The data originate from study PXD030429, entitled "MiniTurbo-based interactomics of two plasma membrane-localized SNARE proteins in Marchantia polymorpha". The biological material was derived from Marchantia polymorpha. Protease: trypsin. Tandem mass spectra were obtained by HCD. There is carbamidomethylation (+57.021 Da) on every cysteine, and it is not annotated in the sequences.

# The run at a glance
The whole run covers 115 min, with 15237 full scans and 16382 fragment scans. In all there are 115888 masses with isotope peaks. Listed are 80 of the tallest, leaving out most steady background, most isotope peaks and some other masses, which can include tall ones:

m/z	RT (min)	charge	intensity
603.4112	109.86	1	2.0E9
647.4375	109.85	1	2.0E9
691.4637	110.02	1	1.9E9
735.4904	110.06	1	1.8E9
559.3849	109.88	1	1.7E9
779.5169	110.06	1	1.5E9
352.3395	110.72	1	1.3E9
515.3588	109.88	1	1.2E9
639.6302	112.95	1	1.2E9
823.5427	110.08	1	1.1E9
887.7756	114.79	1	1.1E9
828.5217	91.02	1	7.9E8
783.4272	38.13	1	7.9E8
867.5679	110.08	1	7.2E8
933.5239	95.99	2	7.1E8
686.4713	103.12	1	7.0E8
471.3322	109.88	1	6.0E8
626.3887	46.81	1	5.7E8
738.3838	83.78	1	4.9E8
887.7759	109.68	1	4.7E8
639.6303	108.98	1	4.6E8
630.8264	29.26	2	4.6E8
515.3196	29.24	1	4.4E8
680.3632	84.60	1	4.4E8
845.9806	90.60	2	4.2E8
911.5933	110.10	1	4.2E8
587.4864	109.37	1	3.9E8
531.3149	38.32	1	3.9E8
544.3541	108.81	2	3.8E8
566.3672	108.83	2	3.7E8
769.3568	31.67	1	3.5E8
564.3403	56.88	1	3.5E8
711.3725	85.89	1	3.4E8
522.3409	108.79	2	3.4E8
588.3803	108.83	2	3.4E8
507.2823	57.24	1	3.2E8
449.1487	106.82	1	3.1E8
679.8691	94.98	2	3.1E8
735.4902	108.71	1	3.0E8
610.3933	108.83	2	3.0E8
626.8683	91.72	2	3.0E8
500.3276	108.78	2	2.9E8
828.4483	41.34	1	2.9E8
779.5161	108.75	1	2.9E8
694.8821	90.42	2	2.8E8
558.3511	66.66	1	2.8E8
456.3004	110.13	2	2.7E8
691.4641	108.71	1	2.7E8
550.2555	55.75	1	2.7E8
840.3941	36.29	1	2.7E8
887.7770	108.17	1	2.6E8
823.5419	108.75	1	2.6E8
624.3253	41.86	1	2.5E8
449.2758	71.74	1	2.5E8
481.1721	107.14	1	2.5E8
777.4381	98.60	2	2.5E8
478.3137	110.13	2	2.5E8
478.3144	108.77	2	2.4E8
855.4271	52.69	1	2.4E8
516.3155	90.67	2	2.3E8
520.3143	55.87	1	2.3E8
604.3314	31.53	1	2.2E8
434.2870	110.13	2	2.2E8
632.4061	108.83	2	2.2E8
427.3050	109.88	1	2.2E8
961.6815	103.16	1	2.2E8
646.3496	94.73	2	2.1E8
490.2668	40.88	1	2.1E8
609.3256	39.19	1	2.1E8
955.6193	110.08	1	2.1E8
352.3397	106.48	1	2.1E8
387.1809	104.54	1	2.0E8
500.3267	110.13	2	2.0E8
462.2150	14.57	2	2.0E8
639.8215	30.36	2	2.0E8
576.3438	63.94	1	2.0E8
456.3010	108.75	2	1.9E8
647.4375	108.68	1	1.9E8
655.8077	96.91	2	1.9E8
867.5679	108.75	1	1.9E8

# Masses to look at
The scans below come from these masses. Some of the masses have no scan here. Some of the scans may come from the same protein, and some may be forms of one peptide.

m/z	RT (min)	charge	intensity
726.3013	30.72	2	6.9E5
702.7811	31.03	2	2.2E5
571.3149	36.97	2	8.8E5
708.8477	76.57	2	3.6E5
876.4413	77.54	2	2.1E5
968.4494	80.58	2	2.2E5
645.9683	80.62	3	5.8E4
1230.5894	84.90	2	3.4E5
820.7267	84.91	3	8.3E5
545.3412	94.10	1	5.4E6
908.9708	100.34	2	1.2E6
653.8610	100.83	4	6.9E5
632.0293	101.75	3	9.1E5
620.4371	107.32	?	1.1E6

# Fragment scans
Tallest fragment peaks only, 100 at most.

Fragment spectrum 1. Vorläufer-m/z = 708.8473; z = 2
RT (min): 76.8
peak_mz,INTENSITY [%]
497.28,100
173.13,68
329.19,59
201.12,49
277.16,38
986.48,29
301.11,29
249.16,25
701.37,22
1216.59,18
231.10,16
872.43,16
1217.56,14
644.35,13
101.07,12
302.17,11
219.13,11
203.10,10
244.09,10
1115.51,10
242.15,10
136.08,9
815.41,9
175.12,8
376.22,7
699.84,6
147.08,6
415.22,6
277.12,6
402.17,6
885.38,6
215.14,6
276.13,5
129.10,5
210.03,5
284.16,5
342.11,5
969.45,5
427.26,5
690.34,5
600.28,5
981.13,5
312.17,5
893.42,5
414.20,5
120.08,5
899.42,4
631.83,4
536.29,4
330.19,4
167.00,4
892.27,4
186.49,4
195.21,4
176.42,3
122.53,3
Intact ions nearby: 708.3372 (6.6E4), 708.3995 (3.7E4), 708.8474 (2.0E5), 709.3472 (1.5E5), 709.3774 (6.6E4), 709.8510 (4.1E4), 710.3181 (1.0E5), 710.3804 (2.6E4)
Interpreted peaks:
175.12 → y1 +R
329.19 → y3 +PG
497.28 → y5 +PA
644.35 → y6 +F
701.37 → y7 +G
815.41 → y8 +N
872.43 → y9 +G
986.48 → y10 +N
1115.51 → y11 +E
1216.59 → y12 +T
201.12 → b2 +TV
302.17 → b3 +T
312.17 → y3-NH3
969.45 → y10-NH3
600.28 → y12-NH3++
284.16 → b3-H2O
173.13 → a2
699.84 → precursor-H2O++
203.10 → int. TE-CO
231.10 → int. TE
244.09 → int. EN
301.11 → int. ENG
120.08 → Imm-F
Candidate: TVTENGNGFPAPGR (99%)
From: RNA helicase (AXG93_1615s1420, A0A176VUK2)

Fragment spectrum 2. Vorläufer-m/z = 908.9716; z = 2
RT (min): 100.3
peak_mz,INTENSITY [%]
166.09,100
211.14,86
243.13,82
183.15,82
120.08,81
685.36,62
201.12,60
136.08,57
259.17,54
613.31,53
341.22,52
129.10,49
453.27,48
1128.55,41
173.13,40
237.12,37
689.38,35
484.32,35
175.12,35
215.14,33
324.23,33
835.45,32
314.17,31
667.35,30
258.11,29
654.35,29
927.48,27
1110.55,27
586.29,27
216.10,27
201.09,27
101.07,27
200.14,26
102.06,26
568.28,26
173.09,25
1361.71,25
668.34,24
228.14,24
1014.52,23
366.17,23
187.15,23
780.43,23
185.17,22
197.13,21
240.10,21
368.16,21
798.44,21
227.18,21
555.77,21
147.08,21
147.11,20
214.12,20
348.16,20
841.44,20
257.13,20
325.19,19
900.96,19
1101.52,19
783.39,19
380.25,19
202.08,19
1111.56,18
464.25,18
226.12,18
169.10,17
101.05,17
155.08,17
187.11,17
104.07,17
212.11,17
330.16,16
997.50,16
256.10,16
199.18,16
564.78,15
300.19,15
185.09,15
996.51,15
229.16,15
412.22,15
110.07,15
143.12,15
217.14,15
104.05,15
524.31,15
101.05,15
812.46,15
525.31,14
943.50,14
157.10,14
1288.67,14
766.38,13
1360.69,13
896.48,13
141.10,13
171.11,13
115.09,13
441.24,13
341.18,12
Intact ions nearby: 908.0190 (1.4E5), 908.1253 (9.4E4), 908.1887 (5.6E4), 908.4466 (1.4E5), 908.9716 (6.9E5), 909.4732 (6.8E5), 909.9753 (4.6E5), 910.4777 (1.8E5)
Interpreted peaks:
166.09 → y1 +F
237.12 → y2 +A
366.17 → y3 +E
689.38 → y6 +PLL
201.12 → b2 +TV
330.16 → b3 +E
586.29 → b5 +QQ
685.36 → b6 +V
798.44 → b7 +L
927.48 → b8 +E
1014.52 → b9 +S
1128.55 → b10 +N
348.16 → y3-H2O
568.28 → b5-H2O
667.35 → b6-H2O
668.34 → b6-NH3
780.43 → b7-H2O
996.51 → b9-H2O
1110.55 → b10-H2O
173.13 → a2
314.17 → int. LEA
324.23 → int. PLL
325.19 → int. NPL
341.22 → int. QVL
412.22 → int. SNPL
453.27 → int. PLLE
524.31 → int. PLLEA
101.07 → Imm-Q
102.06 → Imm-E
120.08 → Imm-F
Candidate: TVEQQVLESNPLLEAF (99%)
From: Uncharacterized protein (MARPO_0012s0190, A0A2R6XJF7)

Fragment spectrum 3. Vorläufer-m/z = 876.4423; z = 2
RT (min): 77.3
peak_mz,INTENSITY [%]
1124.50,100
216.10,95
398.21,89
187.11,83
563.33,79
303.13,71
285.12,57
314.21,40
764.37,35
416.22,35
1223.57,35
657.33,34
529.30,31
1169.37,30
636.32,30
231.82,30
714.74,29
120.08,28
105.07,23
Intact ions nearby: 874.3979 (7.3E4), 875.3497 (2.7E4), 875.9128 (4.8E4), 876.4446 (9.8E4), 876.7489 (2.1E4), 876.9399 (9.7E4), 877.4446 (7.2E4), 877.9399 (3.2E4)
Interpreted peaks:
636.32 → y6
764.37 → y8 +GA
1124.50 → y12
1223.57 → y13 +V
216.10 → b2 +SQ
303.13 → b3 +S
416.22 → b4 +I
529.30 → b5 +L
285.12 → b3-H2O
398.21 → b4-H2O
187.11 → int. VS
314.21 → int. SIL
Candidate: SQSILVSGESGAGKTETT (90%)
From: Uncharacterized protein (MARPO_0012s0190, A0A2R6XJF7)

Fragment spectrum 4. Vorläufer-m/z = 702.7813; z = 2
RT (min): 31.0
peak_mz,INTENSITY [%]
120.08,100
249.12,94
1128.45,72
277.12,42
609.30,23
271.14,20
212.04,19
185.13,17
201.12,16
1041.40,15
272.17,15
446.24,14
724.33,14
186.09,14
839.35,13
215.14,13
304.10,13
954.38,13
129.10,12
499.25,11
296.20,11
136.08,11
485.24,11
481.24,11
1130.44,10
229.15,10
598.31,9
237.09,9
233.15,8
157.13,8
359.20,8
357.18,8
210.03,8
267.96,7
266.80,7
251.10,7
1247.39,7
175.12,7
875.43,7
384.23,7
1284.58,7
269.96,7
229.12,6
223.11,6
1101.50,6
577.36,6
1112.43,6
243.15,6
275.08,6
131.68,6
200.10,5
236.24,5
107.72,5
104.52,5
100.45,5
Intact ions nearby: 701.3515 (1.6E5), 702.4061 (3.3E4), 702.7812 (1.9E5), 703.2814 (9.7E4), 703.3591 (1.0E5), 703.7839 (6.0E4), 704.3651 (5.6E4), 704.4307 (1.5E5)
Interpreted peaks:
175.12 → y1 +R
272.17 → y2 +P
359.20 → y3 +S
446.24 → y4 +S
609.30 → y5 +Y
724.33 → y6 +D
839.35 → y7 +D
954.38 → y8 +D
1041.40 → y9 +S
1128.45 → y10 +S
277.12 → b2 +FE
249.12 → a2
223.11 → int. YS-CO
251.10 → int. YS
120.08 → Imm-F
136.08 → Imm-Y
Candidate: FESSDDDYSSPR (99%)
From: RNA helicase (AXG93_1615s1420, A0A176VUK2)

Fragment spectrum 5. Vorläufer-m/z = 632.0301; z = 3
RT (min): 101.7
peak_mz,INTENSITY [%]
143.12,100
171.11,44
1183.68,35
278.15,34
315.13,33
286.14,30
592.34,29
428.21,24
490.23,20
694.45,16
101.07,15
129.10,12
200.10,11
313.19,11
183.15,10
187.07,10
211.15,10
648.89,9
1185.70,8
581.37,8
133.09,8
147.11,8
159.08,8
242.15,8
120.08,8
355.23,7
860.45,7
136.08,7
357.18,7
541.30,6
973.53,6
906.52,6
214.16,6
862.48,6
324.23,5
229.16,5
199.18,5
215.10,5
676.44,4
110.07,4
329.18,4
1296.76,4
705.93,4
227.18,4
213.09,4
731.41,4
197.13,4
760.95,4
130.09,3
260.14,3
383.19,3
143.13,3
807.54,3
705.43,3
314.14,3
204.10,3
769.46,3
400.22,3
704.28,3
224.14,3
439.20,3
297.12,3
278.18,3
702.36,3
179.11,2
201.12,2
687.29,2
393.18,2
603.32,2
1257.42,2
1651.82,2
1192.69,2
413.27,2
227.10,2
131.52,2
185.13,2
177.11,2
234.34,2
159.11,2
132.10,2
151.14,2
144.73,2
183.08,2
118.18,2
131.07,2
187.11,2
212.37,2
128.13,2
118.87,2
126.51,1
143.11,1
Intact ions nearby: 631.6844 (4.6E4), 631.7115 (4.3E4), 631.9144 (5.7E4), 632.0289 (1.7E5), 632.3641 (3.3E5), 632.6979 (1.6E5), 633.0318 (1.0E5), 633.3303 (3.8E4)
Interpreted peaks:
147.11 → y1 +K
278.15 → y2 +M
393.18 → y3 +D
490.23 → y4 +P
603.32 → y5 +I
731.41 → y6 +K
860.45 → y7 +E
973.53 → y8 +I
1183.68 → y10 +PL
592.34 → y10++
1296.76 → y11 +L
648.89 → y11++
705.43 → y12++ +L
769.46 → y13++ +Q
862.48 → y15++ +DA
171.11 → b2 +AV
286.14 → b3 +D
357.18 → b4 +A
129.10 → y1-H2O
130.09 → y1-NH3
260.14 → y2-H2O
760.95 → y13-NH3++
143.12 → a2
329.18 → a4
159.08 → int. DA-CO
183.15 → int. LP-CO
187.07 → int. DA
187.11 → int. VD-CO
199.18 → int. LL-CO
200.10 → int. AQ
211.15 → int. LP
213.09 → int. PD
214.16 → int. QL-CO
215.10 → int. VD
227.18 → int. LL
242.15 → int. QL
313.19 → int. AQL
315.13 → int. DAQ
324.23 → int. LLP
355.23 → int. QLL
428.21 → int. DAQL
581.37 → int. PLIEK
694.45 → int. PLIEKI
101.07 → Imm-Q
705.93 → y12++ isotope
Candidate: AVDAQLLPLIEKIPDMK (99%)
From: Large ribosomal subunit protein uL6 N-terminal domain-containing protein (AXG93_4421s1160, A0A176WI35)

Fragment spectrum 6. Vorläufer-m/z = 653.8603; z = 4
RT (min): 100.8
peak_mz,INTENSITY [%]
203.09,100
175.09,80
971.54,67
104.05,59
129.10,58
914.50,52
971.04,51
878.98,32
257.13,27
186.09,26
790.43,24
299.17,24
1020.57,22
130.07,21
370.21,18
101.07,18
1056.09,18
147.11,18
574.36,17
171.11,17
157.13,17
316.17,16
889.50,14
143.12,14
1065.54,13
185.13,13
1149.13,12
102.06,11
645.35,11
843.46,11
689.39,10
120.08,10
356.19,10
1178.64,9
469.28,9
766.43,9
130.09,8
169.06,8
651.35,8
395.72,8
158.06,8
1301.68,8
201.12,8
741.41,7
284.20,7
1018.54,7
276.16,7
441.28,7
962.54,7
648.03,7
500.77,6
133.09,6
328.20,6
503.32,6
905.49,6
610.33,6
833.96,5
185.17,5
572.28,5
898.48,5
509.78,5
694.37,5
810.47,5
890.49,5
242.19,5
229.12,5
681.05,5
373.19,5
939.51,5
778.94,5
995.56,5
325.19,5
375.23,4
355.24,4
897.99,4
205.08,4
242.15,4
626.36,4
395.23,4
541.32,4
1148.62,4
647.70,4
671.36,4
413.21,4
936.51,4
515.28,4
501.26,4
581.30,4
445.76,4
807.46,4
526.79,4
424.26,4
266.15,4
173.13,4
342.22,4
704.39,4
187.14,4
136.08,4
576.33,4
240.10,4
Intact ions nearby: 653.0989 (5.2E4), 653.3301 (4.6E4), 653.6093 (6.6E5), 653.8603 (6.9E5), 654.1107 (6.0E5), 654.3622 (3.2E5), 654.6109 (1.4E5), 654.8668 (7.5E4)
Interpreted peaks:
147.11 → y1 +K
276.16 → y2 +E
375.23 → y3 +V
503.32 → y4 +K
574.36 → y5 +A
689.39 → y6 +D
790.43 → y7 +T
395.72 → y7++
889.50 → y8 +V
1018.54 → y9 +E
509.78 → y9++
1301.68 → y12 +PSV
651.35 → y12++
778.94 → y14++ +RV
843.46 → y15++ +E
878.98 → y16++ +A
914.50 → y17++ +A
971.04 → y18++ +L
647.70 → y18+++
1020.57 → y19++ +V
1056.09 → y20++ +A
1148.62 → y22++ +GQ
203.09 → b2 +MA
316.17 → b3 +L
373.19 → b4 +G
572.28 → b6 +QA
671.36 → b7 +V
704.39 → b14++
129.10 → y1-H2O
130.09 → y1-NH3
130.07 → y2-NH3++
500.77 → y9-H2O++
501.26 → y9-NH3++
905.49 → y17-H2O++
962.54 → y18-NH3++
766.43 → b8-H2O
175.09 → a2
143.12 → int. LG-CO
157.13 → int. AL-CO
171.11 → int. LG
173.13 → int. VT-CO
185.13 → int. AL
186.09 → int. GQ
201.12 → int. VT
229.12 → int. VE
242.15 → int. ALG
257.13 → int. GQA
284.20 → int. AVL
299.17 → int. LGQ
355.24 → int. AVLA
356.19 → int. GQAV
370.21 → int. ALGQ
413.21 → int. PSVE
101.07 → Imm-Q
102.06 → Imm-E
104.05 → Imm-M
971.54 → y18++ isotope
1149.13 → y22++ isotope
Candidate: MALGQAVLAAERVPSVEVTDAKVEK selected as M+1 (99%)
From: Uncharacterized protein (MARPO_0012s0190, A0A2R6XJF7)

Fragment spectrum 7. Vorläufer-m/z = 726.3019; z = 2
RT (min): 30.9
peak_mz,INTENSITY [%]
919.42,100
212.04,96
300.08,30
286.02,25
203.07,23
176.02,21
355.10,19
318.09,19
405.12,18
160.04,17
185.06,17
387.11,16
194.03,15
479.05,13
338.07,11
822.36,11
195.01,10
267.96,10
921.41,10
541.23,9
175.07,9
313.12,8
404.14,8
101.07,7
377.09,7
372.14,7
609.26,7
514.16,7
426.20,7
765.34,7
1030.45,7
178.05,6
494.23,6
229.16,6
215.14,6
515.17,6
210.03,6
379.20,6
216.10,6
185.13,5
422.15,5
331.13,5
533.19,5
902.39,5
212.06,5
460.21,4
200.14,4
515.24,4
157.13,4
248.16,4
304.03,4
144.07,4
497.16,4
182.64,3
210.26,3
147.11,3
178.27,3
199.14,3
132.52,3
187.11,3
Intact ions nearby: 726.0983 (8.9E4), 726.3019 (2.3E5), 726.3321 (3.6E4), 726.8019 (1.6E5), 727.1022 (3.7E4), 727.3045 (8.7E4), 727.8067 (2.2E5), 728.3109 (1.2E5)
Interpreted peaks:
147.11 → y1 +K
248.16 → y2 +T
379.20 → y3 +M
494.23 → y4 +D
609.26 → y5 +D
765.34 → y7 +GV
822.36 → y8 +G
919.42 → y9 +P
460.21 → y9++
203.07 → b2 +DS
318.09 → b3 +D
405.12 → b4 +S
533.19 → b5 +Q
902.39 → y9-NH3
1030.45 → y10-NH3
515.24 → y10-H2O++
185.06 → b2-H2O
300.08 → b3-H2O
387.11 → b4-H2O
515.17 → b5-H2O
175.07 → a2
216.10 → int. SQ
313.12 → int. DSQ-H2O
331.13 → int. DSQ
426.20 → int. PGGVD
541.23 → int. PGGVDD
101.07 → Imm-Q
Candidate: DSDSQPGGVDDMTK (99%)
From: Uncharacterized protein (MARPO_0012s0190, A0A2R6XJF7)

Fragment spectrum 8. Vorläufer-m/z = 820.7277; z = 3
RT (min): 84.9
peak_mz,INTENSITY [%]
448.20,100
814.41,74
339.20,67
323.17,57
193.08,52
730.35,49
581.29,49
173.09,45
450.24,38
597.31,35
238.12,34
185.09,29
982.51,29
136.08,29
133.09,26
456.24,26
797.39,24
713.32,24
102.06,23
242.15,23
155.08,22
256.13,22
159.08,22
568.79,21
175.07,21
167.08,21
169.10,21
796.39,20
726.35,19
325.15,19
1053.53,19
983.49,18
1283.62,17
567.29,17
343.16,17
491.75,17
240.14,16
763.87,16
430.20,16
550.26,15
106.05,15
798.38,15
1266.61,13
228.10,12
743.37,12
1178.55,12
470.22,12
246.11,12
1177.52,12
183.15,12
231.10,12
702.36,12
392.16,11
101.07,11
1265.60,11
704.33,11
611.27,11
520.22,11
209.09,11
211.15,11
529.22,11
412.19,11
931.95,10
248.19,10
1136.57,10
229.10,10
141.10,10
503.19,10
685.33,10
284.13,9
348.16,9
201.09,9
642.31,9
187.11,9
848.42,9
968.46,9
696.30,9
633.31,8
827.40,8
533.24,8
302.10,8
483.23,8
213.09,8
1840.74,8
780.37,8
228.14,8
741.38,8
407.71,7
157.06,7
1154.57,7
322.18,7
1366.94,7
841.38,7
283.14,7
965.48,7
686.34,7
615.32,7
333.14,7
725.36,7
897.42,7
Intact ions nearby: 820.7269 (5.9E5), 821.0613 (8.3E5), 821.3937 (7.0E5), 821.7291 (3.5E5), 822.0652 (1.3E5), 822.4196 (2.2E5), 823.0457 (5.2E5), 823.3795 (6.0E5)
Interpreted peaks:
106.05 → y1 +S
193.08 → y2 +S
448.20 → y5 +PSA
611.27 → y6 +Y
1177.52 → y11
339.20 → b3 +QPL
743.37 → b6 +QFE
814.41 → b7 +A
982.51 → b9 +PA
1053.53 → b10 +A
1154.57 → b11 +T
1283.62 → b12 +E
175.07 → y2-H2O
246.11 → y3-H2O
333.14 → y4-H2O
430.20 → y5-H2O
209.09 → b2-NH3
322.18 → b3-NH3
450.24 → b4-NH3
597.31 → b5-NH3
725.36 → b6-H2O
726.35 → b6-NH3
796.39 → b7-H2O
797.39 → b7-NH3
965.48 → b9-NH3
1136.57 → b11-H2O
1265.60 → b12-H2O
1266.61 → b12-NH3
101.07 → a1
141.10 → int. AP-CO
155.08 → int. AT-H2O
159.08 → int. SA
167.08 → int. PS-H2O
169.10 → int. AP
173.09 → int. AT
183.15 → int. PL-CO
185.09 → int. PS
201.09 → int. EA
211.15 → int. PL
213.09 → int. TE-H2O
229.10 → int. NN
231.10 → int. TE
238.12 → int. PSA-H2O
240.14 → int. APA
242.15 → int. LQ
256.13 → int. PSA
343.16 → int. PSAS
348.16 → int. FEA
392.16 → int. NNY
470.22 → int. PAATE
520.22 → int. QNNY
567.29 → int. PLQNN
615.32 → int. PLQFE
730.35 → int. PLQNNY
102.06 → Imm-E
136.08 → Imm-Y
Candidate: QPLQFEAPAATEPLQNNYPSASS (99%)
From: Sec16 Sec23-binding domain-containing protein (AXG93_4259s1040, A0A176WS05)

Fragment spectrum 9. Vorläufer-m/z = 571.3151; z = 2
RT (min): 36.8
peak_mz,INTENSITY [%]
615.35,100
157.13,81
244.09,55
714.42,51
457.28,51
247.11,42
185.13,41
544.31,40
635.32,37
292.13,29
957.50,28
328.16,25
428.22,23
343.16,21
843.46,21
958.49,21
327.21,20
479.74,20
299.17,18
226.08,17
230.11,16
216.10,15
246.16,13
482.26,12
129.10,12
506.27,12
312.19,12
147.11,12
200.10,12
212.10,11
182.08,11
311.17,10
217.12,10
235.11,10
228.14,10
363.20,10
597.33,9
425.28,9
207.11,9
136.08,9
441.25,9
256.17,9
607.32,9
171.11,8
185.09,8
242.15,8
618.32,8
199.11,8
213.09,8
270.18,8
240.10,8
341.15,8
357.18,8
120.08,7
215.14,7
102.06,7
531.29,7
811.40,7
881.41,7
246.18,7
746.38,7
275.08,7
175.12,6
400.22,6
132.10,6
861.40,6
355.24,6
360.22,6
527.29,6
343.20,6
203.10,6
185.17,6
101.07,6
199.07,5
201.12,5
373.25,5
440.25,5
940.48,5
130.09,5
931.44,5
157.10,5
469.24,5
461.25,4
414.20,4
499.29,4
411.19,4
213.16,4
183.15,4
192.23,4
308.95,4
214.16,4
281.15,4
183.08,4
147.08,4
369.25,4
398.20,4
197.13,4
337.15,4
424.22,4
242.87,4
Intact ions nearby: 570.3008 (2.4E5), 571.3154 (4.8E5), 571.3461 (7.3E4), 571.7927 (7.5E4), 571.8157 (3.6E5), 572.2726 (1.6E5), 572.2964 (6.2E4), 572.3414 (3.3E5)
Interpreted peaks:
147.11 → y1 +K
246.18 → y2 +V
360.22 → y3 +N
457.28 → y4 +P
544.31 → y5 +S
615.35 → y6 +A
714.42 → y7 +V
843.46 → y8 +E
957.50 → y9 +N
185.13 → b2 +AL
299.17 → b3 +N
428.22 → b4 +E
527.29 → b5 +V
129.10 → y1-H2O
130.09 → y1-NH3
343.20 → y3-NH3
440.25 → y4-NH3
597.33 → y6-H2O
940.48 → y9-NH3
411.19 → b4-NH3
157.13 → a2
400.22 → a4
499.29 → a5
311.17 → int. PNV
343.16 → int. NEV
357.18 → int. LNE
414.20 → int. NEVA
102.06 → Imm-E
Candidate: ALNEVASPNVK (99%)
From: malate dehydrogenase (NADP(+)) (MARPO_0031s0108, A0A2R6X7Q8)

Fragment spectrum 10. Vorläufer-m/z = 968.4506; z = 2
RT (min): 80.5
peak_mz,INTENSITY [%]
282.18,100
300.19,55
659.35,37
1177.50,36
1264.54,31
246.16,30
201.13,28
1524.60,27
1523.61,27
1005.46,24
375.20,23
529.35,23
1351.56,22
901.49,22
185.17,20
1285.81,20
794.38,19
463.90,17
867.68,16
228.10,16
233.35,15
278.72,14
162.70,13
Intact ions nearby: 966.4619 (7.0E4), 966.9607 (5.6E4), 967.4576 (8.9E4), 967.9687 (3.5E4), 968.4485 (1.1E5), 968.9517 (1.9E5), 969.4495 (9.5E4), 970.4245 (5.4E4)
Interpreted peaks:
246.16 → y2 +AR
375.20 → y3 +E
659.35 → y7
1005.46 → y11
1177.50 → y13 +GD
1264.54 → y14 +S
1351.56 → y15 +S
1523.61 → y17 +GD
201.13 → b2 +LS
300.19 → b3 +V
282.18 → b3-H2O
Candidate: LSVIGDSSGDGSSDGGAVEAR (99%)
From: Smr domain-containing protein (Mp_1g08510, A0AAF6AMY9)

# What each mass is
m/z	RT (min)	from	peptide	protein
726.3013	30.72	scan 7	DSDSQPGGVDDMTK	Uncharacterized protein (A0A2R6XJF7)
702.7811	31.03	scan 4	FESSDDDYSSPR	RNA helicase (A0A176VUK2)
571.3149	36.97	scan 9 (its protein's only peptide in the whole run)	ALNEVASPNVK	malate dehydrogenase (NADP(+)) (A0A2R6X7Q8) (rests on one peptide)
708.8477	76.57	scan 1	TVTENGNGFPAPGR	RNA helicase (A0A176VUK2)
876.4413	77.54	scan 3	SQSILVSGESGAGKTETT	Uncharacterized protein (A0A2R6XJF7)
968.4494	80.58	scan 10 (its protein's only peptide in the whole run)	LSVIGDSSGDGSSDGGAVEAR	Smr domain-containing protein (A0AAF6AMY9) (rests on one peptide)
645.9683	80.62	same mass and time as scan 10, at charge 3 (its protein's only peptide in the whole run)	LSVIGDSSGDGSSDGGAVEAR	Smr domain-containing protein (A0AAF6AMY9) (rests on one peptide)
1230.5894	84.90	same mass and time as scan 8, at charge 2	QPLQFEAPAATEPLQNNYPSASS	Sec16 Sec23-binding domain-containing protein (A0A176WS05)
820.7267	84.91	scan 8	QPLQFEAPAATEPLQNNYPSASS	Sec16 Sec23-binding domain-containing protein (A0A176WS05)
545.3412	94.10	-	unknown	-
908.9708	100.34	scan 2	TVEQQVLESNPLLEAF	Uncharacterized protein (A0A2R6XJF7)
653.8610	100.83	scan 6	MALGQAVLAAERVPSVEVTDAKVEK selected as M+1	Uncharacterized protein (A0A2R6XJF7)
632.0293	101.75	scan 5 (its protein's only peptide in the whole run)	AVDAQLLPLIEKIPDMK	Large ribosomal subunit protein uL6 N-terminal domain-containing protein (A0A176WI35) (rests on one peptide)
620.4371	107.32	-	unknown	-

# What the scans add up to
- Scans 1 and 4: 2 peptides of RNA helicase (AXG93_1615s1420, A0A176VUK2). These scans cover residues 192-205 and 860-871 of its 966 residues.
- Scans 2, 3, 6 and 7: 4 peptides of Uncharacterized protein (MARPO_0012s0190, A0A2R6XJF7). These scans cover residues 55-68, 148-165, 185-200 and 952-976 of its 1836 residues.